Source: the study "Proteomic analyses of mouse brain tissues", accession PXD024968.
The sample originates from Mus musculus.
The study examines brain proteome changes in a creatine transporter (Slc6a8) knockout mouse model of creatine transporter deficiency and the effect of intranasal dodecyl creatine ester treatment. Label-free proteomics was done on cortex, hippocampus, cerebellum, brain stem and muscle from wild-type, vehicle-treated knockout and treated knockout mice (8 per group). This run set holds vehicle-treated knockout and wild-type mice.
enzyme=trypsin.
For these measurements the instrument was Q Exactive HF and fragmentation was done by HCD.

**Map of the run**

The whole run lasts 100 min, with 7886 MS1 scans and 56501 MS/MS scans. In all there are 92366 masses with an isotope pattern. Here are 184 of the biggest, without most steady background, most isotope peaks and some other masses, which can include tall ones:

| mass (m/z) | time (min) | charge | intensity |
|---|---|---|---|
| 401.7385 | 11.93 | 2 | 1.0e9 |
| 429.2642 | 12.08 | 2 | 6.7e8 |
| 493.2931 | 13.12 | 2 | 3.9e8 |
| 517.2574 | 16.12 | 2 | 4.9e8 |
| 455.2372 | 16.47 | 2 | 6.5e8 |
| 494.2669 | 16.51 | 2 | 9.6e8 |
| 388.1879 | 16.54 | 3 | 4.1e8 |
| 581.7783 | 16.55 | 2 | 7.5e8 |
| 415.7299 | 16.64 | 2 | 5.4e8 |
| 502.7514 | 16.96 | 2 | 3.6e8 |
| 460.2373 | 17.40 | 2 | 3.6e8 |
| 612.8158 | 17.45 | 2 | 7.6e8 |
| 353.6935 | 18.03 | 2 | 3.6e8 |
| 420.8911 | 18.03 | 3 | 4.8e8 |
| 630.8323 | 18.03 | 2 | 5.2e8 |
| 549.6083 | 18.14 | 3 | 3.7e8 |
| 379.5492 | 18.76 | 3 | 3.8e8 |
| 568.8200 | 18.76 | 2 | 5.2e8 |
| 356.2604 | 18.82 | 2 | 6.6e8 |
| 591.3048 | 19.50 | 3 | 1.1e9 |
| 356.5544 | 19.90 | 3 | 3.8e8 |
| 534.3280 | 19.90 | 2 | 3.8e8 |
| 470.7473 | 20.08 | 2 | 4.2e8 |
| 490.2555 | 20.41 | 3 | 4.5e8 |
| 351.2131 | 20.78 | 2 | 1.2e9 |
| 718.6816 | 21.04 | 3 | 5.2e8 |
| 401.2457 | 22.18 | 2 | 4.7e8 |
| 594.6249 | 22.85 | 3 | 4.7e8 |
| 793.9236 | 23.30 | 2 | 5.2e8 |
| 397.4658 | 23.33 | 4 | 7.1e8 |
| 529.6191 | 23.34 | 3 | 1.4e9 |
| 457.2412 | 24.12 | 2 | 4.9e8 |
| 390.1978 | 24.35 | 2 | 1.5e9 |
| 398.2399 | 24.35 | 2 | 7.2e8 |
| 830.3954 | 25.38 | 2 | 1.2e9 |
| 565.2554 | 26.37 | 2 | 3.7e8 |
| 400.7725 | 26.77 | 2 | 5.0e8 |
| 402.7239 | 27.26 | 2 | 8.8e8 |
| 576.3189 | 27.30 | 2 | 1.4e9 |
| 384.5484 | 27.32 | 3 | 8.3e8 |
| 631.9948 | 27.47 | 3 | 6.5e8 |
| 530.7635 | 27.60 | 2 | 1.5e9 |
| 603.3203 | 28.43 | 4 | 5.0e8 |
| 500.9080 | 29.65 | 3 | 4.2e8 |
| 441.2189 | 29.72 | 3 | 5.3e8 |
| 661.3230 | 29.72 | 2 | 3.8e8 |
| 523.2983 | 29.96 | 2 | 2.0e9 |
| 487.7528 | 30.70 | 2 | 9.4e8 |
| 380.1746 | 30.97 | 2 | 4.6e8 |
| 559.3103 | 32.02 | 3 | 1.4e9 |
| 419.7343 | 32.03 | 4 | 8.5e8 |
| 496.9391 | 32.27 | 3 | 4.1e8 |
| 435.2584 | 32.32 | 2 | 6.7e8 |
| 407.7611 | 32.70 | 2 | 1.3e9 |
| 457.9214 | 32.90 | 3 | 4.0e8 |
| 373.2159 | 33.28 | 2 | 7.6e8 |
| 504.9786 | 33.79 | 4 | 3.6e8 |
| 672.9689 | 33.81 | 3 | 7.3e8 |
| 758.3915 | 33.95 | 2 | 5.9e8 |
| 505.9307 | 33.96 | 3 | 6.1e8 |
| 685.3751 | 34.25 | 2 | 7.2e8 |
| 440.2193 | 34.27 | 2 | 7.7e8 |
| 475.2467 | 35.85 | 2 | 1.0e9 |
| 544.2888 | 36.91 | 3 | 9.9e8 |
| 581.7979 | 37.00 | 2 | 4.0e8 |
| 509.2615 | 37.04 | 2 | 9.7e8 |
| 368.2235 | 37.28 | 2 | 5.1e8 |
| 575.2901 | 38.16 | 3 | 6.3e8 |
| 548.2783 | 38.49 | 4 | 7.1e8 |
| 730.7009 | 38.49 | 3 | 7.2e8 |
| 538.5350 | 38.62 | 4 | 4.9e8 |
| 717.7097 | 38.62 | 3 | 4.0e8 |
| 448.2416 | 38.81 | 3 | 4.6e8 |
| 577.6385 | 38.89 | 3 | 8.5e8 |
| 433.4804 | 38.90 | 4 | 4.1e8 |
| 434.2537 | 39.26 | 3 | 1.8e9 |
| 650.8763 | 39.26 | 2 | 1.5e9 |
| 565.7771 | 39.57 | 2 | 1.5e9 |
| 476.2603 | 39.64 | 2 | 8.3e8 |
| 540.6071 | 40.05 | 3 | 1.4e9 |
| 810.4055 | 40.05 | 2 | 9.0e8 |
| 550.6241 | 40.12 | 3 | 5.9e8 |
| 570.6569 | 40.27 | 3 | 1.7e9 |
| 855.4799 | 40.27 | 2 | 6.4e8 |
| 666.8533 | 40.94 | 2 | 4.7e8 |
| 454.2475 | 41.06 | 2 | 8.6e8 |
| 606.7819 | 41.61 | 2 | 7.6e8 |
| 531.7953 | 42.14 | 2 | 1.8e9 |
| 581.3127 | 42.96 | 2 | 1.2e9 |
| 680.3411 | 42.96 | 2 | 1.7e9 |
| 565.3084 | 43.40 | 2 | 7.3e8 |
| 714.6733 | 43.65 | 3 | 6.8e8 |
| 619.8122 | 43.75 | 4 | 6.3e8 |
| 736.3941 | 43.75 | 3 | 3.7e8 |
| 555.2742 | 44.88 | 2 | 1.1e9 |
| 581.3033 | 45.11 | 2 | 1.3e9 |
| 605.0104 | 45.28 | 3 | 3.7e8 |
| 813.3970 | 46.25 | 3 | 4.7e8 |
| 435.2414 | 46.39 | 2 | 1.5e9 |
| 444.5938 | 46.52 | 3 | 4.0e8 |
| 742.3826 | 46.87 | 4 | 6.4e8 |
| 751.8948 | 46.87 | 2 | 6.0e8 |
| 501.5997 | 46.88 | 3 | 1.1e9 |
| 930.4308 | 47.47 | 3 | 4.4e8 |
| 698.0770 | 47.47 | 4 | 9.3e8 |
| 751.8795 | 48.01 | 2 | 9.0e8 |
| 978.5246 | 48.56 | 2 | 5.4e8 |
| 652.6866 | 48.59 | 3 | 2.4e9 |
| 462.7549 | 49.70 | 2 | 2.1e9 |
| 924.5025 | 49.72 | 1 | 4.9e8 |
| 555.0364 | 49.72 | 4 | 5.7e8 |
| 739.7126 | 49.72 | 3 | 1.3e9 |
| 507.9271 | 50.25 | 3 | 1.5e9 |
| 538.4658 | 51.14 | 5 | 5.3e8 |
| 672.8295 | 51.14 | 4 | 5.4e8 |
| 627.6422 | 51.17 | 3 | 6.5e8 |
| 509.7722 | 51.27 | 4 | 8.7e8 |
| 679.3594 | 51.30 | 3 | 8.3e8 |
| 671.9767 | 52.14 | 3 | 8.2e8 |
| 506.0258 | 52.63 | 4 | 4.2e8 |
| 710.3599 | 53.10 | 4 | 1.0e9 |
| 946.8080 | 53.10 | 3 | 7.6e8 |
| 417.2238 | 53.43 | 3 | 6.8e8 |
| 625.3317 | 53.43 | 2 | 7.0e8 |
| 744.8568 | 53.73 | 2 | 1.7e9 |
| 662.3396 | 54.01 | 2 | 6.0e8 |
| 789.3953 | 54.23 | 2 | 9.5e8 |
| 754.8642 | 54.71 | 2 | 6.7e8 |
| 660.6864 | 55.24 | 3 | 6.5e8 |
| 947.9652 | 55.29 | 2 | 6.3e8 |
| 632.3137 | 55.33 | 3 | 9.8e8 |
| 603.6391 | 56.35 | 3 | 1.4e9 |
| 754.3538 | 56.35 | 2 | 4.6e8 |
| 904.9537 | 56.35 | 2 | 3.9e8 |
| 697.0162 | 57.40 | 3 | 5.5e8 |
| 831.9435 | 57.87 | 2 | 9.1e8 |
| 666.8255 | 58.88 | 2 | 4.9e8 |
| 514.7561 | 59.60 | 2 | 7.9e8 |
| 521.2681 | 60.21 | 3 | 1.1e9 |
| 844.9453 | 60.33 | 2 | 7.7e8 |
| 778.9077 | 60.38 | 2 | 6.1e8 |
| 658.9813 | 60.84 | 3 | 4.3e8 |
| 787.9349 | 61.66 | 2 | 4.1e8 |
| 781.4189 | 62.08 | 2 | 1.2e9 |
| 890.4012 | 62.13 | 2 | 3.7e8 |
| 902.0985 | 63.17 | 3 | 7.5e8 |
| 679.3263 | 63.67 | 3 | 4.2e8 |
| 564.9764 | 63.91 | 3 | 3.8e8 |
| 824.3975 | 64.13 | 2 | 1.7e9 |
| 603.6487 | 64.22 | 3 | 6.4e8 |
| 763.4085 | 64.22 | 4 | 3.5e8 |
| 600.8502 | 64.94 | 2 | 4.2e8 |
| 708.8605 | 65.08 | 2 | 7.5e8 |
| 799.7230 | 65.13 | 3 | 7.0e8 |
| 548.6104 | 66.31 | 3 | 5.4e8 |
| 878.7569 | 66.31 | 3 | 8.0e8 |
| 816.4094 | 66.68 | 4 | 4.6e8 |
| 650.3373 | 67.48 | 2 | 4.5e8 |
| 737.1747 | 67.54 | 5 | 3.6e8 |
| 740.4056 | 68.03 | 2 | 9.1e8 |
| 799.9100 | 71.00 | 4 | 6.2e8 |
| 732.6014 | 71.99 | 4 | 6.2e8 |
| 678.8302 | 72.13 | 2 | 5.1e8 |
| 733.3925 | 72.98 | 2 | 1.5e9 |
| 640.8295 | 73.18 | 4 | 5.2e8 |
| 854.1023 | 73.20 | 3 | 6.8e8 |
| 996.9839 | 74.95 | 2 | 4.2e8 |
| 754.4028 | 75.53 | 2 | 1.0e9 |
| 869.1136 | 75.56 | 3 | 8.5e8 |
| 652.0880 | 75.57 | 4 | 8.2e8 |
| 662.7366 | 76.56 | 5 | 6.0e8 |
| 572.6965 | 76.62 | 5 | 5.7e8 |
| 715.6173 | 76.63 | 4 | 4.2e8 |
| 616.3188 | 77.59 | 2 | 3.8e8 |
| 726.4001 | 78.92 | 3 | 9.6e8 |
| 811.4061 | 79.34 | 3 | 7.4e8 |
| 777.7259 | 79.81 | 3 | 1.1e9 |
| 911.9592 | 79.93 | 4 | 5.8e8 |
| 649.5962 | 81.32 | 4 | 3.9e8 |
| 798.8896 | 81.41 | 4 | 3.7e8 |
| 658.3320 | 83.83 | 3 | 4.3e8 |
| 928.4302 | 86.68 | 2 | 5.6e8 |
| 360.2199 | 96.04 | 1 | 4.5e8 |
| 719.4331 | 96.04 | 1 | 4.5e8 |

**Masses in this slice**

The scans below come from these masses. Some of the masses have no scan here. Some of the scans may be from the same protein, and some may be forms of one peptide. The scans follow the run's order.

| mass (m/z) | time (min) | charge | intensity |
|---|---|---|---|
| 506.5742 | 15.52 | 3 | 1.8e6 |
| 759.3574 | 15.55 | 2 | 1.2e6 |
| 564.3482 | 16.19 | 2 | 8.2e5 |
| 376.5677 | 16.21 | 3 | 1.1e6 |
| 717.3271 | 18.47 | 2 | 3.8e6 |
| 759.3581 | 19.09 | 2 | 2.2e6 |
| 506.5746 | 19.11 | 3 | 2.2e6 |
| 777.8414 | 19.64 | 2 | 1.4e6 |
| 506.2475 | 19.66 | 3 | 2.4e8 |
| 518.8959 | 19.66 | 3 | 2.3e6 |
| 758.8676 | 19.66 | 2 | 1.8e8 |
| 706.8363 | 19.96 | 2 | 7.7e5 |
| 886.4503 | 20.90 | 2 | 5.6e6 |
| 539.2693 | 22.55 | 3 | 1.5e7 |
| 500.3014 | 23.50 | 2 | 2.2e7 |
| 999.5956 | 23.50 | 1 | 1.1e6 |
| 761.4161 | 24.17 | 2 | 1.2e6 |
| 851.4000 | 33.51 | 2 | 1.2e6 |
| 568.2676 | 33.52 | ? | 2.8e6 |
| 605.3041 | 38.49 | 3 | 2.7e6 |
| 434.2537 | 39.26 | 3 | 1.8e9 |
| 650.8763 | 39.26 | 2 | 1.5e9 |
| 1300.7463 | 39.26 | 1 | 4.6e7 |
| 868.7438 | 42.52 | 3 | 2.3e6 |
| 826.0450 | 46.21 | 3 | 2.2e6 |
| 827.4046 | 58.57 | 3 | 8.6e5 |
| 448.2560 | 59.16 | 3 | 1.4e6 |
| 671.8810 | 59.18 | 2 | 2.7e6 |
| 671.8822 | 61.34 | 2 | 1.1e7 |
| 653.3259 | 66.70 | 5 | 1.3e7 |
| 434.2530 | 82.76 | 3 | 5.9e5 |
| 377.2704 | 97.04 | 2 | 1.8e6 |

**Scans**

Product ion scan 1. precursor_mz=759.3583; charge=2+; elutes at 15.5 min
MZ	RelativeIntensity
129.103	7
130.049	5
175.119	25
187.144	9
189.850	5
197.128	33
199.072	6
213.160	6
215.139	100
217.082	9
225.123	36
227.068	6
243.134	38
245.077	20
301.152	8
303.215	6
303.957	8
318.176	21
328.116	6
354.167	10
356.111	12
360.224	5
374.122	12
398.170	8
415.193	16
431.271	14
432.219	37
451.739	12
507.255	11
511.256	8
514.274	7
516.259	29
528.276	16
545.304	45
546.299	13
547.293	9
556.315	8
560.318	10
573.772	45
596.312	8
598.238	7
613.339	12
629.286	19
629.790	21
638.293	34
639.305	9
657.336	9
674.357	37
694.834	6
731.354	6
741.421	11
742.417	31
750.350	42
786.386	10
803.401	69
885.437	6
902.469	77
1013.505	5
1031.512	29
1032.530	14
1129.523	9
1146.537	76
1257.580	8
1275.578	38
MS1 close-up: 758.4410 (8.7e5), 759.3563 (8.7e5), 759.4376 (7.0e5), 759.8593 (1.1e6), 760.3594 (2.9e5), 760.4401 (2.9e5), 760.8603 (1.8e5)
Peak identities:
175.119 y(1)+
303.215 y(2)+
431.271 y(3)+
560.318 y(4)+
674.357 y(5)+
803.401 y(6)+
902.469 y(7)+
451.739 y(7)++
1031.512 y(8)+
516.259 y(8)++
1146.537 y(9)+
573.772 y(9)++
1275.578 y(10)+
638.293 y(10)++
694.834 y(11)++
243.134 b(2)+
657.336 y(5)-NH3+
885.437 y(7)-NH3+
1013.505 y(8)-H2O+
507.255 y(8)-H2O++
1257.580 y(10)-H2O+
629.286 y(10)-H2O++
225.123 b(2)-H2O+
354.167 b(3)-H2O+
598.238 b(5)-H2O+
215.139 a(2)+
750.350 p-H2O++
217.082 int. EN(deam)-CO
227.068 int. EN(deam)-H2O
245.077 int. EN(deam)
356.111 int. EN(deam)E-H2O
374.122 int. EN(deam)E
629.790 y(10)-H2O++ iso1
Best hit: ELEN(deam)EVENEQKR
Chance of being right: 99%
Protein: Myosin-4 (Myh4, Q5SX39)

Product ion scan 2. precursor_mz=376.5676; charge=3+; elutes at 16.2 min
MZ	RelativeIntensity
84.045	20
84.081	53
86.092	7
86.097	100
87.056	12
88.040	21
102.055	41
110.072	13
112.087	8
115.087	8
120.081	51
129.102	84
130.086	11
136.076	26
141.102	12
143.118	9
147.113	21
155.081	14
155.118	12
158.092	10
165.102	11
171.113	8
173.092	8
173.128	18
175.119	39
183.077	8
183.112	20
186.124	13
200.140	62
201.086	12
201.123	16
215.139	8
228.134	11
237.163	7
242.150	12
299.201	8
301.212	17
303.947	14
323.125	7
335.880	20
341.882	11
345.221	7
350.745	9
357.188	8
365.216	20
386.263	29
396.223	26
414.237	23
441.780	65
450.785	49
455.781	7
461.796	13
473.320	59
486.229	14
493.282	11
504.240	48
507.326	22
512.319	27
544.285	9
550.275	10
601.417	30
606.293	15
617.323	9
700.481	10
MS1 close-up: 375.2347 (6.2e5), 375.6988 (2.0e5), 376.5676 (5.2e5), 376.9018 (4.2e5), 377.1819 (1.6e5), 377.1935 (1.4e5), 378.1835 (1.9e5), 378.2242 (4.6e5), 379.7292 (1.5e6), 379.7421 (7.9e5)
Peak identities:
147.113 y(1)+
473.320 y(4)+
237.163 y(4)++
601.417 y(5)+
301.212 y(5)++
700.481 y(6)+
350.745 y(6)++
386.263 y(7)++
450.785 y(8)++
507.326 y(9)++
228.134 b(2)+
129.102 y(1)-H2O+
130.086 y(1)-NH3+
441.780 y(8)-H2O++
87.056 a(1)+
200.140 a(2)+
84.045 immonium E-H2O
84.081 immonium K-NH3
86.097 immonium L/I
102.055 immonium E
112.087 immonium R-NH3
Best hit: NIEAVKGLRK
Chance of being right: 99%
Protein: Myosin-4 (Myh4, Q5SX39)

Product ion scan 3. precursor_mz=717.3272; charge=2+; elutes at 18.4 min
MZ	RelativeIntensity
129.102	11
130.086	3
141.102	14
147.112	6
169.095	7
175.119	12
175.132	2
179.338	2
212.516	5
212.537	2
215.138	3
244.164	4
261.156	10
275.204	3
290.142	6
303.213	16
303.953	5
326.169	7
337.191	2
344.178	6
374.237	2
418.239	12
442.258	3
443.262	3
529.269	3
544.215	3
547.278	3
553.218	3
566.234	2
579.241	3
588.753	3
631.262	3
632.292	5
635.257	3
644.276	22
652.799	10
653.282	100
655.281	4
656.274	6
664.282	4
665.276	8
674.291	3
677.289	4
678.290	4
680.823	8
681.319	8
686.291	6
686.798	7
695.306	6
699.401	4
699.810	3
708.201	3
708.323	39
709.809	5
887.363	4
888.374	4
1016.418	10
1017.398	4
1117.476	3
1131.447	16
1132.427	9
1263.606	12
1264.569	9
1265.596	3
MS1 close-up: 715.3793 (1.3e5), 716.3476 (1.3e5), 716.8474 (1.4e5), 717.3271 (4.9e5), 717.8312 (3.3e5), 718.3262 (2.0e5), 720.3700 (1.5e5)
Peak identities:
147.112 y(1)+
303.213 y(2)+
418.239 y(3)+
547.278 y(4)+
652.799 y(10)++
344.178 b(3)+
887.363 b(7)+
1016.418 b(8)+
1131.447 b(9)+
644.276 b(10)++
129.102 y(1)-H2O+
130.086 y(1)-NH3+
529.269 y(4)-H2O+
326.169 b(3)-H2O+
635.257 b(10)-H2O++
215.138 a(2)+
708.323 p-H2O++
Best hit: ELTYQTEEDRK + a sodium ion in place of a proton (+21.982 Da) (site open)
Chance of being right: 90%
Protein: Myosin-4 (Myh4, Q5SX39) (or a close relative)

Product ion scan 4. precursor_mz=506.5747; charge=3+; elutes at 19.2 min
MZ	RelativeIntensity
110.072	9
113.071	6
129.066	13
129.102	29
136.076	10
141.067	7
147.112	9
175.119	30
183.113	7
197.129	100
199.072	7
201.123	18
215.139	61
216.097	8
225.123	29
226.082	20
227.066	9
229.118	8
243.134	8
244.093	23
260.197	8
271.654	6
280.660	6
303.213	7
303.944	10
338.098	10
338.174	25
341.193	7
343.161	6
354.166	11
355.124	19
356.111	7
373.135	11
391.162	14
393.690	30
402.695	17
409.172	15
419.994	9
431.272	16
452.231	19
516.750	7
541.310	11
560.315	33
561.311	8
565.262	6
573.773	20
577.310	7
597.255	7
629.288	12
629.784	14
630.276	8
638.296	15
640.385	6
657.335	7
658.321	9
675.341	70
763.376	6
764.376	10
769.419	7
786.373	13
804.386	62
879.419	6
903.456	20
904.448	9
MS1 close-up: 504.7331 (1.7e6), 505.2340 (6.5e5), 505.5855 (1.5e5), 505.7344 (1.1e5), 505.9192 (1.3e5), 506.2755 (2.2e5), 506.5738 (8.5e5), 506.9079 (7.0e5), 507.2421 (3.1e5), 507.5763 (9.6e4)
Same neutral mass as scan 1, at another charge, but 4 min later. A modification may sit on another residue here, which would move the fragments between the two sites. Shared peaks include scan 1's b(2)+, y(1)+, y(2)+, y(3)+, y(4)+, y(9)++ and y(10)++.
Peak identities:
175.119 y(1)+
303.213 y(2)+
431.272 y(3)+
560.315 y(4)+
280.660 y(4)++
675.341 y(5)+
338.174 y(5)++
804.386 y(6)+
402.695 y(6)++
903.456 y(7)+
452.231 y(7)++
516.750 y(8)++
573.773 y(9)++
638.296 y(10)++
243.134 b(2)+
271.654 y(4)-H2O++
657.335 y(5)-H2O+
658.321 y(5)-NH3+
786.373 y(6)-H2O+
393.690 y(6)-H2O++
565.262 y(9)-NH3++
629.288 y(10)-H2O++
629.784 y(10)-NH3++
225.123 b(2)-H2O+
354.166 b(3)-H2O+
597.255 b(5)-H2O+
215.139 a(2)+
201.123 int. EV-CO
216.097 int. EN-CO
226.082 int. EN-H2O
229.118 int. EV
244.093 int. EN
343.161 int. NEV
355.124 int. ENE-H2O
373.135 int. ENE
Best hit: ELENEVEN(deam)EQKR
Chance of being right: 99%
Protein: Myosin-4 (Myh4, Q5SX39)

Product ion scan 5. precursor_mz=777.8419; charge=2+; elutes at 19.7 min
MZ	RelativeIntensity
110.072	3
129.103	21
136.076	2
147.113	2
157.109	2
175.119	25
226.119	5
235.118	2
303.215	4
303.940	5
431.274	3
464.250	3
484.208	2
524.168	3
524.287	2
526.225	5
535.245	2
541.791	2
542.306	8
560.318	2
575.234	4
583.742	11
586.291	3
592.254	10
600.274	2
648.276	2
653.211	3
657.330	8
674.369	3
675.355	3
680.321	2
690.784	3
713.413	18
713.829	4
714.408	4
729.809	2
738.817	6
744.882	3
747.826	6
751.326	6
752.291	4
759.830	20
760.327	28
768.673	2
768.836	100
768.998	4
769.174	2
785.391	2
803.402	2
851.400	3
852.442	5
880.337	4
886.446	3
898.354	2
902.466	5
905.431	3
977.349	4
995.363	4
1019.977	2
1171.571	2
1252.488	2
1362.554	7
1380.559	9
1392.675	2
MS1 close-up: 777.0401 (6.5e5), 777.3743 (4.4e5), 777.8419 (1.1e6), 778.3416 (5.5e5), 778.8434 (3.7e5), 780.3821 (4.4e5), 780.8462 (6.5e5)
Compared with scan 4, the neutral mass is about 36.97 Da heavier. Shared peaks include that scan's y(1)+, y(2)+, y(3)+ and y(4)+.
Peak identities:
175.119 y(1)+
303.215 y(2)+
431.274 y(3)+
560.318 y(4)+
674.369 y(5)+
803.402 y(6)+
902.466 y(7)+
524.168 b(4)+
653.211 b(5)+
752.291 b(6)+
995.363 b(8)+
1252.488 b(10)+
1380.559 b(11)+
690.784 b(11)++
157.109 y(1)-H2O+
542.306 y(4)-H2O+
657.330 y(5)-NH3+
785.391 y(6)-H2O+
977.349 b(8)-H2O+
1362.554 b(11)-H2O+
768.836 p-H2O++
Best hit: ELENEVENEQKR plus a potassium ion in place of a proton (+37.956 Da), site not determined
Chance of being right: 90%
Protein: Myosin-4 (Myh4, Q5SX39)

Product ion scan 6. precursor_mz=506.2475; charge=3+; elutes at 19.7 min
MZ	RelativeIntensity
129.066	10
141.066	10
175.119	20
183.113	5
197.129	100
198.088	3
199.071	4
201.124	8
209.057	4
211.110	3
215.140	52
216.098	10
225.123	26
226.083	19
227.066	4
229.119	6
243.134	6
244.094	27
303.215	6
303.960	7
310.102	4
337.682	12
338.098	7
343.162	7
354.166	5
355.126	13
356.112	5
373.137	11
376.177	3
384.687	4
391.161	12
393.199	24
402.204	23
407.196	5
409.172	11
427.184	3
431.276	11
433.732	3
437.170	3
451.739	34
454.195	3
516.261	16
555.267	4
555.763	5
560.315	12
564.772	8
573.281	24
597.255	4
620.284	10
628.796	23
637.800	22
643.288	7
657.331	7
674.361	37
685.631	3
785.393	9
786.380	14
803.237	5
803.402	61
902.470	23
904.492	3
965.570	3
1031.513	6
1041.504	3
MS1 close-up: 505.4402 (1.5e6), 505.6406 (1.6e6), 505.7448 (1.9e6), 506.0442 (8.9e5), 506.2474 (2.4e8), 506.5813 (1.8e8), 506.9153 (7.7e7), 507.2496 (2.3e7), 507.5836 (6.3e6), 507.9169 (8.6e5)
Against scan 1, the neutral mass is about 0.98 Da lighter. The peaks in common include that scan's y(3)+, y(4)+, y(5)+, y(6)+, y(7)+, y(7)++, y(8)+ and y(8)++. Moved by the same mass, divided by the ion's charge: that scan's y(9)++ to 573.281, y(10)++ to 637.800.
Peak identities:
175.119 y(1)+
303.215 y(2)+
431.276 y(3)+
560.315 y(4)+
674.361 y(5)+
337.682 y(5)++
803.402 y(6)+
402.204 y(6)++
902.470 y(7)+
451.739 y(7)++
1031.513 y(8)+
516.261 y(8)++
573.281 y(9)++
637.800 y(10)++
243.134 b(2)+
657.331 y(5)-NH3+
785.393 y(6)-H2O+
786.380 y(6)-NH3+
393.199 y(6)-H2O++
564.772 y(9)-NH3++
628.796 y(10)-H2O++
225.123 b(2)-H2O+
354.166 b(3)-H2O+
597.255 b(5)-H2O+
215.140 a(2)+
201.124 int. EV-CO
211.110 int. EV-H2O
216.098 int. EN-CO
226.083 int. EN-H2O
229.119 int. EV
244.094 int. EN
343.162 int. NEV
355.126 int. ENE-H2O
373.137 int. ENE
Best hit: ELENEVENEQKR
Chance of being right: 99%
Protein: Myosin-4 (Myh4, Q5SX39)

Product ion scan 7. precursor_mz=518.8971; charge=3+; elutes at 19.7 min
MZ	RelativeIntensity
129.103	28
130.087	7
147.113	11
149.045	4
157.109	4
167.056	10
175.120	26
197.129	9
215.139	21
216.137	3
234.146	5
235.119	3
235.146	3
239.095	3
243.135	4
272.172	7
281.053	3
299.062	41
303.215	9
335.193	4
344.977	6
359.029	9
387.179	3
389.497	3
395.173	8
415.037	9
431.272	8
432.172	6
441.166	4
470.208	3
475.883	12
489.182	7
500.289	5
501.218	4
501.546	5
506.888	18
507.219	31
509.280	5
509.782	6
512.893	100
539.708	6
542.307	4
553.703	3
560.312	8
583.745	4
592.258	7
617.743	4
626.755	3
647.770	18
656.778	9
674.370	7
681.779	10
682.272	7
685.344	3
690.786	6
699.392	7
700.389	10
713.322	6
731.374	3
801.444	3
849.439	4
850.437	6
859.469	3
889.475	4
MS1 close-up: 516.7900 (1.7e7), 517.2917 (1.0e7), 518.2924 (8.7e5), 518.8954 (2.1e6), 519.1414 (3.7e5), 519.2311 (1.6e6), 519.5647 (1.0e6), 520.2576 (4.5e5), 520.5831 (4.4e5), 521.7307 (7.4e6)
The same neutral mass as scan 5, in a different charge state and at about the same time. A modification may sit on another residue here, which would move the fragments between the two sites. The peaks in common include scan 5's b(11)++, y(1)+, y(2)+, y(3)+, y(4)+ and y(5)+.
Peak identities:
175.120 y(1)+
303.215 y(2)+
431.272 y(3)+
216.137 y(3)++
560.312 y(4)+
674.370 y(5)+
592.258 y(9)++
395.173 y(9)+++
656.778 y(10)++
713.322 y(11)++
475.883 y(11)+++
243.135 b(2)+
690.786 b(11)++
157.109 y(1)-H2O+
542.307 y(4)-H2O+
583.745 y(9)-NH3++
647.770 y(10)-H2O++
681.779 b(11)-H2O++
682.272 b(11)-NH3++
215.139 a(2)+
512.893 p-H2O+++
Best hit: ELENEVENEQKR with a potassium ion in place of a proton (+37.956 Da); the site is not settled
Chance of being right: 90%
Protein: Myosin-4 (Myh4, Q5SX39)

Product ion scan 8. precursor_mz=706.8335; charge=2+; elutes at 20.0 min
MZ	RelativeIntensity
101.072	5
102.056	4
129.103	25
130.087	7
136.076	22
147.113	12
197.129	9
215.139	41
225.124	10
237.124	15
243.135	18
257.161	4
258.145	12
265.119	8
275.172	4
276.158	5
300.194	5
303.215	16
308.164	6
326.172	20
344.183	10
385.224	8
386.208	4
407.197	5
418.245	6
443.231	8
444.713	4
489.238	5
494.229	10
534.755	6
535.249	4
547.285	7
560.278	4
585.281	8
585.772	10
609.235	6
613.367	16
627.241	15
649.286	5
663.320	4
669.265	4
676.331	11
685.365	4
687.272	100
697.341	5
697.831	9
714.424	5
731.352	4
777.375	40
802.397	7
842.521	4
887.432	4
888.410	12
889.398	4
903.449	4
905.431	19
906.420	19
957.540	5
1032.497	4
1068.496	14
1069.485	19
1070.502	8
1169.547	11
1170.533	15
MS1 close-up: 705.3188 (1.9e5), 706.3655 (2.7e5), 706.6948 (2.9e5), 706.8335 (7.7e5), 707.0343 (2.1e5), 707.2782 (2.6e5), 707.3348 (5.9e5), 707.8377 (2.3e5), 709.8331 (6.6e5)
Peak identities:
147.113 y(1)+
303.215 y(2)+
418.245 y(3)+
547.285 y(4)+
676.331 y(5)+
777.375 y(6)+
905.431 y(7)+
1068.496 y(8)+
534.755 y(8)++
1169.547 y(9)+
585.281 y(9)++
243.135 b(2)+
344.183 b(3)+
129.103 y(1)-H2O+
130.087 y(1)-NH3+
887.432 y(7)-H2O+
888.410 y(7)-NH3+
444.713 y(7)-NH3++
225.124 b(2)-H2O+
326.172 b(3)-H2O+
489.238 b(4)-H2O+
102.056 a(1)+
215.139 a(2)+
697.341 p-H2O++
697.831 p-NH3++
237.124 int. TY-CO
265.119 int. TY
494.229 int. TYQT
101.072 immonium Q
136.076 immonium Y
Best hit: ELTYQTEEDRK via the M+1 peak
Chance of being right: 45%
Other candidates: ELTYQ(deam)TEEDRK - 40%
A deamidated peptide is hard to tell from a heavier isotope of the unmodified one.
Protein: Myosin-4 (Myh4, Q5SX39) (or a close relative)

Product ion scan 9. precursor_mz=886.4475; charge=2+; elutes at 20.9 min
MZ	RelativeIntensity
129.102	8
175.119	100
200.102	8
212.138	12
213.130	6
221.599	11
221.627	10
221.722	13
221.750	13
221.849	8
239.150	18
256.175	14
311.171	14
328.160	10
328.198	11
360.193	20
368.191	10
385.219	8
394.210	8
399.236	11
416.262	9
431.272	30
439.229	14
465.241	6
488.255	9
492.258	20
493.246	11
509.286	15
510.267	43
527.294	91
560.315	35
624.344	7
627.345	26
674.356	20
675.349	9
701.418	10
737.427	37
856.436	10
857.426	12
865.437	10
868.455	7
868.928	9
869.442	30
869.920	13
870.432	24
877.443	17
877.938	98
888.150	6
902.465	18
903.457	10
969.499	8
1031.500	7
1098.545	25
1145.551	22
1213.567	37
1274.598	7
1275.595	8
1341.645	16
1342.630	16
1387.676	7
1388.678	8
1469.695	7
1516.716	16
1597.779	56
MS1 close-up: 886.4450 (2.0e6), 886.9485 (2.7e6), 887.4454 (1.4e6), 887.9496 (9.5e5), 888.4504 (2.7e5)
Against scan 6, this peptide measures about 255.16 Da heavier. The peaks in common include scan 6's y(1)+, y(3)+, y(4)+, y(5)+, y(7)+ and y(8)+.
Peak identities:
175.119 y(1)+
431.272 y(3)+
560.315 y(4)+
674.356 y(5)+
902.465 y(7)+
1031.500 y(8)+
1145.551 y(9)+
1274.598 y(10)+
1387.676 y(11)+
1516.716 y(12)+
256.175 b(2)+
385.219 b(3)+
627.345 b(5)+
870.432 b(7)+
969.499 b(8)+
1098.545 b(9)+
1469.695 b(12)+
1597.779 b(13)+
239.150 b(2)-NH3+
368.191 b(3)-NH3+
877.443 p-H2O++
877.938 p-NH3++
399.236 int. REL
1275.595 y(10)+ iso1
1388.678 y(11)+ iso1
Best hit: VRELENEVENEQKR
Chance of being right: 99%
Protein: Myosin-4 (Myh4, Q5SX39)

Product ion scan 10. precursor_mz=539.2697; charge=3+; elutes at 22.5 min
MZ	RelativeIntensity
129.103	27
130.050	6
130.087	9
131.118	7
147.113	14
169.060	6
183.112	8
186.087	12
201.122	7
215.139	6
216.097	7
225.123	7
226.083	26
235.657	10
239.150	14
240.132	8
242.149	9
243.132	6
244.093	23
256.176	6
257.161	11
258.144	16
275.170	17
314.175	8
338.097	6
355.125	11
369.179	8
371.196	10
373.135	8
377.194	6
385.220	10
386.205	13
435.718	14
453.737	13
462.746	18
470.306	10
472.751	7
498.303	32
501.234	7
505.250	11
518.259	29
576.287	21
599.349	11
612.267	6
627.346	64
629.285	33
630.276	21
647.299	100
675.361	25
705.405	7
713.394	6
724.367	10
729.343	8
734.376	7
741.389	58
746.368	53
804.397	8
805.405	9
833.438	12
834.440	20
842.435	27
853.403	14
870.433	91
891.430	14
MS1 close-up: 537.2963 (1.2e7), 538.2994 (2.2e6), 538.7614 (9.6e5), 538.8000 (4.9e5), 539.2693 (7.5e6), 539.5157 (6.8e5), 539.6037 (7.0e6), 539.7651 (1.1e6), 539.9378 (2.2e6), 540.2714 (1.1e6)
Relative to scan 9, this peptide measures about 156.09 Da lighter. Recurring here: that scan's b(2)+, b(3)+, b(5)+ and b(7)+. Moved by the same mass: that scan's y(3)+ to 275.170 (y(2)+ here), y(5)+ to 518.259 (y(4)+ here), y(7)+ to 746.368 (y(6)+ here).
Peak identities:
147.113 y(1)+
275.170 y(2)+
518.259 y(4)+
647.299 y(5)+
746.368 y(6)+
256.176 b(2)+
385.220 b(3)+
498.303 b(4)+
627.346 b(5)+
314.175 b(5)++
741.389 b(6)+
371.196 b(6)++
870.433 b(7)+
435.718 b(7)++
129.103 y(1)-H2O+
130.087 y(1)-NH3+
257.161 y(2)-H2O+
258.144 y(2)-NH3+
386.205 y(3)-H2O+
501.234 y(4)-NH3+
629.285 y(5)-H2O+
630.276 y(5)-NH3+
729.343 y(6)-NH3+
239.150 b(2)-NH3+
724.367 b(6)-NH3+
853.403 b(7)-NH3+
470.306 a(4)+
599.349 a(5)+
713.394 a(6)+
842.435 a(7)+
215.139 int. EL-CO
216.097 int. EN-CO
225.123 int. EL-H2O
226.083 int. EN-H2O
243.132 int. EL
244.093 int. EN
355.125 int. ENE-H2O
373.135 int. ENE
Best hit: VRELENEVENEQK
Chance of being right: 99%
Protein: Myosin-4 (Myh4, Q5SX39)

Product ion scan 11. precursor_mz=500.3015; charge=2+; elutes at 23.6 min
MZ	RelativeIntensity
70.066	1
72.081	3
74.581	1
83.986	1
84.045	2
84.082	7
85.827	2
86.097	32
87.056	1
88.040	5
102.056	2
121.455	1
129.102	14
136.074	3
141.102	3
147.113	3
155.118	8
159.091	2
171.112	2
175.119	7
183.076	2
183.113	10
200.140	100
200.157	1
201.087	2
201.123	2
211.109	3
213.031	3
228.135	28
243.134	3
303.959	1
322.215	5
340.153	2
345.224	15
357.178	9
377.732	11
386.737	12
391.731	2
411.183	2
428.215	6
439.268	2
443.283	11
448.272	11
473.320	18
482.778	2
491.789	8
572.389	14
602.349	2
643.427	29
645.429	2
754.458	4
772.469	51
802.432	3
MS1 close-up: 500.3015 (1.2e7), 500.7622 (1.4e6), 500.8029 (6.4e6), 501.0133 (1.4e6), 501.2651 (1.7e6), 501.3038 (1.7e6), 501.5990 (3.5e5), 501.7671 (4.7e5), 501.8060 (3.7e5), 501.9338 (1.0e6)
Relative to scan 2, the neutral mass is about 128.09 Da lighter. The peaks in common include scan 2's b(2)+. Moved by the same mass, divided by the ion's charge: that scan's y(4)+ to 345.224 (y(3)+ here), y(5)+ to 473.320 (y(4)+ here), y(6)+ to 572.389 (y(5)+ here), y(7)++ to 322.215 (y(6)++ here), y(8)++ to 386.737 (y(7)++ here).
Peak identities:
175.119 y(1)+
345.224 y(3)+
473.320 y(4)+
572.389 y(5)+
643.427 y(6)+
322.215 y(6)++
772.469 y(7)+
386.737 y(7)++
443.283 y(8)++
228.135 b(2)+
357.178 b(3)+
428.215 b(4)+
754.458 y(7)-H2O+
377.732 y(7)-H2O++
211.109 b(2)-NH3+
340.153 b(3)-NH3+
87.056 a(1)+
200.140 a(2)+
491.789 p-NH3++
171.112 int. AV
183.076 int. EA-H2O
201.087 int. EA
243.134 int. IE
72.081 immonium V
84.045 immonium E-H2O
84.082 immonium K-NH3
86.097 immonium L/I
102.056 immonium E
Best hit: NIEAVKGLR
Chance of being right: 99%
Protein: Myosin-4 (Myh4, Q5SX39)

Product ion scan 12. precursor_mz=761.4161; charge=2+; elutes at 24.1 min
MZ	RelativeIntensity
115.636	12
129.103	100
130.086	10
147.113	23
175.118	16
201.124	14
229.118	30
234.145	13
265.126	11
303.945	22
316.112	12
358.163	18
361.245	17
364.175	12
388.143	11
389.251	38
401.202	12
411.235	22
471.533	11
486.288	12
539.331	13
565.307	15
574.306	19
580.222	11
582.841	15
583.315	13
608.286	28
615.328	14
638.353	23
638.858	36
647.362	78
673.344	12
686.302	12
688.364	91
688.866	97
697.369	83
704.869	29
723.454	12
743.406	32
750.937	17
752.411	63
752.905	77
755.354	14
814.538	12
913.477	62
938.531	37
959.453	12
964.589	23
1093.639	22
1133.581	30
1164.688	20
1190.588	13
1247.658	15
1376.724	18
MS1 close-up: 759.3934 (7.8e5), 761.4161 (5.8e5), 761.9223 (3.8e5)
Peak identities: no ion series assigned
Best hit: no confident match

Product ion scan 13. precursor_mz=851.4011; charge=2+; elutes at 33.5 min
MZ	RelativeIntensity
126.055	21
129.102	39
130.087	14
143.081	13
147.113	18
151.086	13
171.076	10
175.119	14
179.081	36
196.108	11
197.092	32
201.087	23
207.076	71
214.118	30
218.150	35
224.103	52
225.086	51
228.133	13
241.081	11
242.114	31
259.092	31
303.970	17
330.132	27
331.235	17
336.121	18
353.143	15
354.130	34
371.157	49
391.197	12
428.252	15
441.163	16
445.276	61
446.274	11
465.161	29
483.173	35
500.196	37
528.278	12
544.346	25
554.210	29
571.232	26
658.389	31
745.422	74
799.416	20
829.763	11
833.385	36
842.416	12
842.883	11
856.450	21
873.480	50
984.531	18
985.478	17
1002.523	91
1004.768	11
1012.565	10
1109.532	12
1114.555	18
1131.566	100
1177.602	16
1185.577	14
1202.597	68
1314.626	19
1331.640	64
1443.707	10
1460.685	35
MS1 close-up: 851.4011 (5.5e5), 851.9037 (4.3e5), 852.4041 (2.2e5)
Peak identities: no ion series assigned
Best hit: no reliable match

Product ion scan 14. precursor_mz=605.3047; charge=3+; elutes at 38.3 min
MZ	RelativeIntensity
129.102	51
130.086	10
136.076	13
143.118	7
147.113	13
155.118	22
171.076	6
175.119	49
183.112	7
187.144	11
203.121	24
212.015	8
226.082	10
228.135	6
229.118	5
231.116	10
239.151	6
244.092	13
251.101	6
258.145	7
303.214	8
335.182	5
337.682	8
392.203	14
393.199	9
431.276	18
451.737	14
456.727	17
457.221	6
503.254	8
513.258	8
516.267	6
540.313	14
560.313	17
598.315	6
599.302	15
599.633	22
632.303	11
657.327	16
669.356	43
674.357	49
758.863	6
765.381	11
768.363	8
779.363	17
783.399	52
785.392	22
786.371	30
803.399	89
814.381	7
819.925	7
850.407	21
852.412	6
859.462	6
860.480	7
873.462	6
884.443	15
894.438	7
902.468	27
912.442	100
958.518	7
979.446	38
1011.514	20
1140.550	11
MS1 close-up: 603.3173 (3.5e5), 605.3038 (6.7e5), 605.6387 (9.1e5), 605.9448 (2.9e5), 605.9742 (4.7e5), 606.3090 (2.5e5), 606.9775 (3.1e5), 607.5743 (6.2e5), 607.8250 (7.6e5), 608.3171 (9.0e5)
Compared with scan 9, this peptide measures about 42.01 Da heavier. Shared peaks include scan 9's y(1)+, y(3)+, y(4)+, y(5)+ and y(7)+. Moved by the same mass: that scan's b(5)+ to 669.356, b(7)+ to 912.442, b(8)+ to 1011.514, b(9)+ to 1140.550.
Peak identities:
175.119 y(1)+
303.214 y(2)+
431.276 y(3)+
560.313 y(4)+
674.357 y(5)+
337.682 y(5)++
803.399 y(6)+
902.468 y(7)+
451.737 y(7)++
758.863 y(12)++
540.313 b(4)+
669.356 b(5)+
335.182 b(5)++
783.399 b(6)+
392.203 b(6)++
912.442 b(7)+
456.727 b(7)++
1011.514 b(8)+
1140.550 b(9)+
657.327 y(5)-NH3+
785.392 y(6)-H2O+
786.371 y(6)-NH3+
393.199 y(6)-H2O++
765.381 b(6)-H2O+
894.438 b(7)-H2O+
884.443 a(7)+
599.302 p-H2O+++
599.633 p-NH3+++
226.082 int. EN-H2O
229.118 int. EV
244.092 int. EN
Best hit: (ac)-VRELENEVENEQKR
Chance of being right: 70%
Protein: Myosin-4 (Myh4, Q5SX39), if the peptide is right

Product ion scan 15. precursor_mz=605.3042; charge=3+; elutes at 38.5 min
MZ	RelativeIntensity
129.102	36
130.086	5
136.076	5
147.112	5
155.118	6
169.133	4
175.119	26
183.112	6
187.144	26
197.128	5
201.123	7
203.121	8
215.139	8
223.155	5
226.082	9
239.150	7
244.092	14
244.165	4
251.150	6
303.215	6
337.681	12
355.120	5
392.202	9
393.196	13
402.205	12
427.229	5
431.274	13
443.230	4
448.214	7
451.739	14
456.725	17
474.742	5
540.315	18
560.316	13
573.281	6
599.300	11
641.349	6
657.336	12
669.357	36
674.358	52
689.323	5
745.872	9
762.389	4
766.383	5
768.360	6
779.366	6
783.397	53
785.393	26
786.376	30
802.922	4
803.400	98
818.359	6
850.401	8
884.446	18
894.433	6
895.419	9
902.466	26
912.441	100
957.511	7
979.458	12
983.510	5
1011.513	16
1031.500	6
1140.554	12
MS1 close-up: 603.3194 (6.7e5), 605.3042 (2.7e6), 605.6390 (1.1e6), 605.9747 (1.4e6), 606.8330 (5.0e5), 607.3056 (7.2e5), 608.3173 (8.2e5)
Relative to scan 9, the neutral mass is about 42.01 Da heavier. The peaks in common include that scan's y(1)+, y(3)+, y(4)+, y(5)+, y(7)+ and y(8)+. Shifted by that mass: that scan's b(3)+ to 427.229, b(5)+ to 669.357, b(7)+ to 912.441, b(8)+ to 1011.513, b(9)+ to 1140.554.
Peak identities:
175.119 y(1)+
303.215 y(2)+
431.274 y(3)+
560.316 y(4)+
674.358 y(5)+
337.681 y(5)++
803.400 y(6)+
402.205 y(6)++
902.466 y(7)+
451.739 y(7)++
1031.500 y(8)+
573.281 y(9)++
427.229 b(3)+
540.315 b(4)+
669.357 b(5)+
783.397 b(6)+
392.202 b(6)++
912.441 b(7)+
456.725 b(7)++
1011.513 b(8)+
1140.554 b(9)+
657.336 y(5)-NH3+
785.393 y(6)-H2O+
786.376 y(6)-NH3+
393.196 y(6)-H2O++
443.230 y(7)-NH3++
766.383 b(6)-NH3+
894.433 b(7)-H2O+
895.419 b(7)-NH3+
448.214 b(7)-NH3++
884.446 a(7)+
983.510 a(8)+
599.300 p-H2O+++
226.082 int. EN-H2O
244.092 int. EN
Best hit: (ac)-VRELENEVENEQKR
Chance of being right: 75%
Protein: Myosin-4 (Myh4, Q5SX39), if the peptide is right

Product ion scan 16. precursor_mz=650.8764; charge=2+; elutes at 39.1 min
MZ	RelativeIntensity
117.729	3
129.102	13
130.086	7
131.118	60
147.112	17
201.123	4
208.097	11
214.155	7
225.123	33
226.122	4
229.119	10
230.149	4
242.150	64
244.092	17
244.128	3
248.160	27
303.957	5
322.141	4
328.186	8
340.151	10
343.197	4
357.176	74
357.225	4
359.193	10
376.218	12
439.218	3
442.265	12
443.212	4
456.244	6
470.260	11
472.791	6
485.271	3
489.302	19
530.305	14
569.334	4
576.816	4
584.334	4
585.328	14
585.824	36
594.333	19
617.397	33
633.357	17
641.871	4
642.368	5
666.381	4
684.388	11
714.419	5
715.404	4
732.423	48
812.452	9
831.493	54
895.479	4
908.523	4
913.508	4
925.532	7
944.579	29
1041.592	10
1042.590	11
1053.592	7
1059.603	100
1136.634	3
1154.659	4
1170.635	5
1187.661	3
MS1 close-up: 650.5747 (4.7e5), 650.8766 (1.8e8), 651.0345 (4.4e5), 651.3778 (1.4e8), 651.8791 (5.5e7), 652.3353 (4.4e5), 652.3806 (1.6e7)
Peak identities:
147.112 y(1)+
248.160 y(2)+
376.218 y(3)+
489.302 y(4)+
617.397 y(5)+
732.423 y(6)+
831.493 y(7)+
944.579 y(8)+
472.791 y(8)++
1059.603 y(9)+
530.305 y(9)++
1187.661 y(10)+
594.333 y(10)++
242.150 b(2)+
357.176 b(3)+
470.260 b(4)+
569.334 b(5)+
812.452 b(7)+
925.532 b(8)+
1053.592 b(9)+
129.102 y(1)-H2O+
130.086 y(1)-NH3+
230.149 y(2)-H2O+
359.193 y(3)-NH3+
714.419 y(6)-H2O+
715.404 y(6)-NH3+
1041.592 y(9)-H2O+
1170.635 y(10)-NH3+
585.328 y(10)-H2O++
585.824 y(10)-NH3++
225.123 b(2)-NH3+
340.151 b(3)-NH3+
1136.634 b(10)-H2O+
214.155 a(2)+
442.265 a(4)+
641.871 p-H2O++
642.368 p-NH3++
201.123 int. DL-CO
229.119 int. DL
244.092 int. QD
244.128 int. DK
328.186 int. DLV
343.197 int. VDK
443.212 int. DLVD
456.244 int. QDLV
485.271 int. DKLQ
1042.590 y(9)-H2O+ iso1
Best hit: LQDLVDKLQTK
Chance of being right: 99%
Protein: Myosin-4 (Myh4, Q5SX39)

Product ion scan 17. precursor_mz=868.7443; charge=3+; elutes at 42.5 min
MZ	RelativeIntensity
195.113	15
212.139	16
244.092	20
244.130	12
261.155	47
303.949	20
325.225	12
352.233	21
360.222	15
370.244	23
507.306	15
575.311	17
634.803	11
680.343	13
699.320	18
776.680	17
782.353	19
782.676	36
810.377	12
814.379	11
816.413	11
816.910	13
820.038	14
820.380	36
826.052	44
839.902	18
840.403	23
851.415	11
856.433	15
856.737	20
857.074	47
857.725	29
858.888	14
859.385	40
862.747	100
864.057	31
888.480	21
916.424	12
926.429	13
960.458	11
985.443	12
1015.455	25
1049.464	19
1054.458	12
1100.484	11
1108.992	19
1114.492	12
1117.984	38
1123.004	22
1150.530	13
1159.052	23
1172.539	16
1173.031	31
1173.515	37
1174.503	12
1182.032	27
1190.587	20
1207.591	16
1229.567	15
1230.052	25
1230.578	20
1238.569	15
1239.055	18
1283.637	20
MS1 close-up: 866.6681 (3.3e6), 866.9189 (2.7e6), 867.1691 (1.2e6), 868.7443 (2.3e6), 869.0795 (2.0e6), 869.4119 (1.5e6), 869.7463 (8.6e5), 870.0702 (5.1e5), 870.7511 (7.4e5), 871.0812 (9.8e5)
Peak identities:
261.155 y(2)+
360.222 y(3)+
575.311 y(5)+
888.480 y(8)+
634.803 y(11)++
699.320 y(12)++
1049.464 y(18)++
1117.984 y(19)++
1182.032 y(20)++
1238.569 y(21)++
370.244 b(3)+
507.306 b(4)+
1207.591 b(10)+
858.888 b(14)++
1015.455 b(17)++
1123.004 b(19)++
1172.539 b(20)++
1229.567 b(21)++
244.130 y(2)-NH3+
1108.992 y(19)-H2O++
1173.031 y(20)-H2O++
1173.515 y(20)-NH3++
1230.052 y(21)-NH3++
352.233 b(3)-H2O+
1190.587 b(10)-NH3+
1114.492 b(19)-NH3++
862.747 p-H2O+++
Best hit: KIQHELEEAEERADIAESQVNK and a calcium ion in place of two protons (+37.947 Da), position not fixed by the fragments
Chance of being right: 45%
Other candidates: KLQHELEEAEERADIAESQVNK, carrying a calcium ion in place of two protons (+37.947 Da) at an undetermined site - 45%
Leucine and isoleucine cannot be told apart here.
Protein: Myosin-4 (Myh4, Q5SX39) (or a close relative)

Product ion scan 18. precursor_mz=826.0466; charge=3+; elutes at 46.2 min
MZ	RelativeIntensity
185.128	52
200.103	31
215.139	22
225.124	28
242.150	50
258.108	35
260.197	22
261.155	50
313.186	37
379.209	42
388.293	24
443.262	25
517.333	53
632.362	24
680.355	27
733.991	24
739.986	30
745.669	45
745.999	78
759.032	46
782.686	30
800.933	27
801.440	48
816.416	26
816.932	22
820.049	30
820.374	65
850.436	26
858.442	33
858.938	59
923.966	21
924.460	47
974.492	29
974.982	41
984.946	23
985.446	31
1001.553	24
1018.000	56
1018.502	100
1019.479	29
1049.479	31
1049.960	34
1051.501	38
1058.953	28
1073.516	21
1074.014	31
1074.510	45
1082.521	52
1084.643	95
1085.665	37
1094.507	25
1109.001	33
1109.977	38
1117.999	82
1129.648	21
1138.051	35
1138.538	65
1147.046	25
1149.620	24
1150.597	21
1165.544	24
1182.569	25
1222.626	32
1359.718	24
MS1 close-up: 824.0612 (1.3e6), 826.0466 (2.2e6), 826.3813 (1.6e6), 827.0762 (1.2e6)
Peak identities:
261.155 y(2)+
680.355 y(12)++
984.946 y(17)++
1049.479 y(18)++
1117.999 y(19)++
745.669 y(19)+++
242.150 b(2)+
379.209 b(3)+
1058.953 b(18)++
1109.001 y(19)-H2O++
225.124 b(2)-NH3+
1049.960 b(18)-H2O++
820.049 p-H2O+++
820.374 p-NH3+++
745.999 y(19)+++ iso1
985.446 y(17)++ iso1
Best hit: IQHELEEAEERADIAESQVNK, carrying a calcium ion in place of two protons (+37.947 Da) at an undetermined site
Chance of being right: 20%
Other candidates: LQHELEEAEERADIAESQVNK plus a calcium ion in place of two protons (+37.947 Da), site not determined - 20%
Leucine and isoleucine cannot be told apart here.
Protein: Myosin-4 (Myh4, Q5SX39) (or a close relative), if the peptide is right

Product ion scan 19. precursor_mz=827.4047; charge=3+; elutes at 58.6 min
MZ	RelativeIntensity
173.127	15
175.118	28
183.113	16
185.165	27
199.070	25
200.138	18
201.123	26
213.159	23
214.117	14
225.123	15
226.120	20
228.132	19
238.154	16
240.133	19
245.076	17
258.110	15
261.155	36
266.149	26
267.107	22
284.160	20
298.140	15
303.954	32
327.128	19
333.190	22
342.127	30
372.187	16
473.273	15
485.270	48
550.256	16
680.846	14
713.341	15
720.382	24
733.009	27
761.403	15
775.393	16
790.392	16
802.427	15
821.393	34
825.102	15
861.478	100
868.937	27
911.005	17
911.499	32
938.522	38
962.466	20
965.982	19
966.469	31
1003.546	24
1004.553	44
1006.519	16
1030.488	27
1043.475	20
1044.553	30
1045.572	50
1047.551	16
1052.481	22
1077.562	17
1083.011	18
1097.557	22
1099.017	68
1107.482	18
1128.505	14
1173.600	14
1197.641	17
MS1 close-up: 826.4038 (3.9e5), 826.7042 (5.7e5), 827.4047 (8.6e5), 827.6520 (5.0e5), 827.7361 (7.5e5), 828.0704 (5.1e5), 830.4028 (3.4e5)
Peak identities:
261.155 y(2)+
775.393 y(7)+
965.982 y(17)++
1030.488 y(18)++
1099.017 y(19)++
284.160 b(2)+
550.256 b(4)+
266.149 b(2)-H2O+
1052.481 b(18)-NH3++
821.393 p-H2O+++
Best hit: (ac)-IQHELEEAEERADIAESQVNK
Chance of being right: 15%
Other candidates: (ac)-LQHELEEAEERADIAESQVNK - 15%
Leucine and isoleucine cannot be told apart here.
Protein: Myosin-4 (Myh4, Q5SX39) (or a close relative), if the peptide is right

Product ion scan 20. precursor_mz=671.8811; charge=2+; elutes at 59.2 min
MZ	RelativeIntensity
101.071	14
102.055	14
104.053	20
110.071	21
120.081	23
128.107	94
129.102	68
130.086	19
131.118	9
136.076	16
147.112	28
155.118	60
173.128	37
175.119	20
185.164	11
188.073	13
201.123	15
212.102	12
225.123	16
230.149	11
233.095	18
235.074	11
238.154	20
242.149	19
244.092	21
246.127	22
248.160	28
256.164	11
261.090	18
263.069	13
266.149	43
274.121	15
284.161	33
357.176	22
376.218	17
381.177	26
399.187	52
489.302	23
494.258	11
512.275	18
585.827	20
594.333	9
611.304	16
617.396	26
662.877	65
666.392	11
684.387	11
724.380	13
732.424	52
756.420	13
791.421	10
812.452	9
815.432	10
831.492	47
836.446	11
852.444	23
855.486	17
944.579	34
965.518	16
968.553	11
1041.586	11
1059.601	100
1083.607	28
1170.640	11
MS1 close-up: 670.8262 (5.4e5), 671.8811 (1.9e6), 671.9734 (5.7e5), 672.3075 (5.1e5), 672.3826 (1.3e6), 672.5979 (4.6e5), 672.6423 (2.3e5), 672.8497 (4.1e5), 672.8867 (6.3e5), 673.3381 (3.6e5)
Relative to scan 16, this peptide measures about 42.01 Da heavier. Shared peaks include that scan's y(3)+, y(4)+, y(5)+, y(6)+, y(7)+, y(8)+, y(9)+ and y(10)++. Shifted by that mass: scan 16's b(2)+ to 284.161, b(3)+ to 399.187, b(4)+ to 512.275.
Peak identities:
147.112 y(1)+
248.160 y(2)+
376.218 y(3)+
489.302 y(4)+
617.396 y(5)+
732.424 y(6)+
831.492 y(7)+
944.579 y(8)+
1059.601 y(9)+
594.333 y(10)++
284.161 b(2)+
399.187 b(3)+
512.275 b(4)+
129.102 y(1)-H2O+
130.086 y(1)-NH3+
230.149 y(2)-H2O+
1041.586 y(9)-H2O+
1170.640 y(10)-NH3+
266.149 b(2)-H2O+
381.177 b(3)-H2O+
494.258 b(4)-H2O+
836.446 b(7)-H2O+
128.107 a(1)+
256.164 a(2)+
662.877 p-H2O++
242.149 int. LQ
244.092 int. QD
357.176 int. QDL
101.071 immonium Q
Best hit: (ac)-LQDLVDKLQTK
Chance of being right: 90%
Protein: Myosin-4 (Myh4, Q5SX39)

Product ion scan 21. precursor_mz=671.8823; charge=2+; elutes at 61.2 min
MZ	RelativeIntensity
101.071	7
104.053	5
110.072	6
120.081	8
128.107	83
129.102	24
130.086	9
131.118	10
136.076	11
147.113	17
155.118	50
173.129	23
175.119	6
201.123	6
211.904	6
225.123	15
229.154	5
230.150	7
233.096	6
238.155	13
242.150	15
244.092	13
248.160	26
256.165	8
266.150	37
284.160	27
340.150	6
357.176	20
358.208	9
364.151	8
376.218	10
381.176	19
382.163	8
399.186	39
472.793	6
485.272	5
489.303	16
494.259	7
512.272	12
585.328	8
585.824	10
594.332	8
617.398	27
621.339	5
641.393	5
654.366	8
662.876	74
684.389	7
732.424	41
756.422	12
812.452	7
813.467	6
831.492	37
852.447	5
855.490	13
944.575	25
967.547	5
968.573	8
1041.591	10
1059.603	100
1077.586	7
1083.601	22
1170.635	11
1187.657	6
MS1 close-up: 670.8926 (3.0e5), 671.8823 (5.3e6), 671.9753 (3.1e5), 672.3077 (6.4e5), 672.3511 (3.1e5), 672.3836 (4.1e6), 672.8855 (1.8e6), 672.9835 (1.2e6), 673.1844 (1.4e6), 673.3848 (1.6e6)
The same precursor as scan 20, but 2 min later. Shared peaks include scan 20's y(3)+, y(4)+, y(5)+, y(6)+, y(7)+, y(8)+, y(9)+ and y(10)++.
Peak identities:
147.113 y(1)+
248.160 y(2)+
376.218 y(3)+
489.303 y(4)+
617.398 y(5)+
732.424 y(6)+
831.492 y(7)+
944.575 y(8)+
472.793 y(8)++
1059.603 y(9)+
1187.657 y(10)+
594.332 y(10)++
284.160 b(2)+
399.186 b(3)+
512.272 b(4)+
967.547 b(8)+
129.102 y(1)-H2O+
130.086 y(1)-NH3+
230.150 y(2)-H2O+
358.208 y(3)-H2O+
1041.591 y(9)-H2O+
1170.635 y(10)-NH3+
585.328 y(10)-H2O++
585.824 y(10)-NH3++
266.150 b(2)-H2O+
381.176 b(3)-H2O+
382.163 b(3)-NH3+
494.259 b(4)-H2O+
1077.586 b(9)-H2O+
128.107 a(1)+
256.165 a(2)+
662.876 p-H2O++
242.150 int. LQ
244.092 int. QD
357.176 int. QDL
485.272 int. DKLQ
101.071 immonium Q
Best hit: (ac)-LQDLVDKLQTK
Chance of being right: 80%
Protein: Myosin-4 (Myh4, Q5SX39), if the peptide is right

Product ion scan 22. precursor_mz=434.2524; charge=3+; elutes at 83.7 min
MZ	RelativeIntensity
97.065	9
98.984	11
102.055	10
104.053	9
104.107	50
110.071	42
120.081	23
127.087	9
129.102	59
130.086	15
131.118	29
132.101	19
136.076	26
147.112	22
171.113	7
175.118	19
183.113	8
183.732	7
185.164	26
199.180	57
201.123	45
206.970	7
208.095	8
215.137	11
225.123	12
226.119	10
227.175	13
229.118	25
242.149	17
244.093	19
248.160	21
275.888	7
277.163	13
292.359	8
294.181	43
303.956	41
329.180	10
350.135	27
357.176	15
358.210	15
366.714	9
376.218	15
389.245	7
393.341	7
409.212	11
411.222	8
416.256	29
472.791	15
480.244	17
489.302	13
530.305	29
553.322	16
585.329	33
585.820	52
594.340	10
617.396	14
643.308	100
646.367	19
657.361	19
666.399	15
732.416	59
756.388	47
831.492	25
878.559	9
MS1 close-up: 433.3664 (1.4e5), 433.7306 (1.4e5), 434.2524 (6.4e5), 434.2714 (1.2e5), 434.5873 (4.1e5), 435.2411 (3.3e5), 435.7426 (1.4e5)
The same neutral mass as scan 16, in a different charge state, but 45 min later. Shared peaks include that scan's y(3)+, y(4)+, y(5)+, y(6)+, y(7)+, y(8)++, y(9)++ and y(10)++.
Peak identities:
147.112 y(1)+
248.160 y(2)+
376.218 y(3)+
489.302 y(4)+
617.396 y(5)+
732.416 y(6)+
366.714 y(6)++
831.492 y(7)+
472.791 y(8)++
530.305 y(9)++
594.340 y(10)++
242.149 b(2)+
357.176 b(3)+
129.102 y(1)-H2O+
130.086 y(1)-NH3+
358.210 y(3)-H2O+
585.329 y(10)-H2O++
585.820 y(10)-NH3++
225.123 b(2)-NH3+
329.180 a(3)+
Best hit: LQDLVDKLQTK
Chance of being right: 99%
Protein: Myosin-4 (Myh4, Q5SX39)

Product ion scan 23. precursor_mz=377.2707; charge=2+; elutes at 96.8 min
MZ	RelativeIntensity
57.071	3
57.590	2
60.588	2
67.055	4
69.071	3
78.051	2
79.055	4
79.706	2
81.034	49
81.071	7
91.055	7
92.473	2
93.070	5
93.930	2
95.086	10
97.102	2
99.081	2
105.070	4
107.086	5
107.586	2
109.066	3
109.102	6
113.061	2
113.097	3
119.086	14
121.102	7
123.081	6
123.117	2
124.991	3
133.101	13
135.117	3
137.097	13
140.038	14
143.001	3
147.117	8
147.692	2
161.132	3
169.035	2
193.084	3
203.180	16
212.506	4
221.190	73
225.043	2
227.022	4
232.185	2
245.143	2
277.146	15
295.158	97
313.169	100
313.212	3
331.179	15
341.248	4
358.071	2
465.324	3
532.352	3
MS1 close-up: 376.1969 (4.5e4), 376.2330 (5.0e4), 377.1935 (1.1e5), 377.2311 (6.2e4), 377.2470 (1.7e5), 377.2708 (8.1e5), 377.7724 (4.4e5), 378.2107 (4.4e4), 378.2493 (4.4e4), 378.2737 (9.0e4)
Peak identities: no ion series assigned
Best hit: not identified

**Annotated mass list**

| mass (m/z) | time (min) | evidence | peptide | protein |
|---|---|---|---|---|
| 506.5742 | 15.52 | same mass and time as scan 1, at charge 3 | ELEN(deam)EVENEQKR | Myh4 |
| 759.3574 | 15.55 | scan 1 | ELEN(deam)EVENEQKR | Myh4 |
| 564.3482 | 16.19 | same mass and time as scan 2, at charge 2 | NIEAVKGLRK | Myh4 |
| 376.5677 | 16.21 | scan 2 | NIEAVKGLRK | Myh4 |
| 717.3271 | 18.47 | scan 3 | ELTYQTEEDRK, carrying a sodium ion in place of a proton (+21.982 Da) at an undetermined site | Myh4 (or a close relative) |
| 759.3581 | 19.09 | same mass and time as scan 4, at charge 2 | ELENEVEN(deam)EQKR | Myh4 |
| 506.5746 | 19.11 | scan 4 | ELENEVEN(deam)EQKR | Myh4 |
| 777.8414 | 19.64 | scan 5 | ELENEVENEQKR, carrying a potassium ion in place of a proton (+37.956 Da) at an undetermined site | Myh4 |
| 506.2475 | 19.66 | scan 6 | ELENEVENEQKR | Myh4 |
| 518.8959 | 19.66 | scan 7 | ELENEVENEQKR plus a potassium ion in place of a proton (+37.956 Da), site not determined | Myh4 |
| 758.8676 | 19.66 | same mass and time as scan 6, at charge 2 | ELENEVENEQKR | Myh4 |
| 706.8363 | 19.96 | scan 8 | ELTYQTEEDRK via the M+1 peak (uncertain) | Myh4 (or a close relative) |
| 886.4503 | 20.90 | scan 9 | VRELENEVENEQKR | Myh4 |
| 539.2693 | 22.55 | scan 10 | VRELENEVENEQK | Myh4 |
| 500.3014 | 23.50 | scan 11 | NIEAVKGLR | Myh4 |
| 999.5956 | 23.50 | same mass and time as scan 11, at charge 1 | NIEAVKGLR | Myh4 |
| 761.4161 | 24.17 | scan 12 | unlabelled | - |
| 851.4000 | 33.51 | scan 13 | unlabelled | - |
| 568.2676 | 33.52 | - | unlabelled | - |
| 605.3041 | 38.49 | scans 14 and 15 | (ac)-VRELENEVENEQKR (uncertain) | Myh4, if the peptide is right |
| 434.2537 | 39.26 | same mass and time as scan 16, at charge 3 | LQDLVDKLQTK | Myh4 |
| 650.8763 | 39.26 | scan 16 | LQDLVDKLQTK | Myh4 |
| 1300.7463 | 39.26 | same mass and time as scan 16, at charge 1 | LQDLVDKLQTK | Myh4 |
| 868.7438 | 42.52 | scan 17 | KIQHELEEAEERADIAESQVNK with a calcium ion in place of two protons (+37.947 Da); the site is not settled (I or L uncertain) | Myh4 (or a close relative) |
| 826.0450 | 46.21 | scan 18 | IQHELEEAEERADIAESQVNK, carrying a calcium ion in place of two protons (+37.947 Da) at an undetermined site (only a guess) | Myh4 (or a close relative), if the peptide is right |
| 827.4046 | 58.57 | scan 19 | (ac)-IQHELEEAEERADIAESQVNK (only a guess) | Myh4 (or a close relative), if the peptide is right |
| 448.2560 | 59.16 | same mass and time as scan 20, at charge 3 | (ac)-LQDLVDKLQTK | Myh4 |
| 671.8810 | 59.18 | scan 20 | (ac)-LQDLVDKLQTK | Myh4 |
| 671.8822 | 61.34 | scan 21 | (ac)-LQDLVDKLQTK (uncertain) | Myh4, if the peptide is right |
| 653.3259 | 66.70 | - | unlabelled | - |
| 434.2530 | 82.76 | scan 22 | LQDLVDKLQTK | Myh4 |
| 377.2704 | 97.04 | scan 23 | unlabelled | - |

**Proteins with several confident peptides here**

- Scans 1, 2, 3, 4, 5, 6, 7, 8, 9, 10, 11, 16, 17, 20 and 22: 8 peptides of Myosin-4 (Myh4, Q5SX39). These scans cover residues 1823-1846, 1853-1863, 1868-1878 and 1902-1923 of its 1939 residues. 2 of the peptides could also come from a close relative. Scans 14, 15, 18, 19 and 21 may belong here too.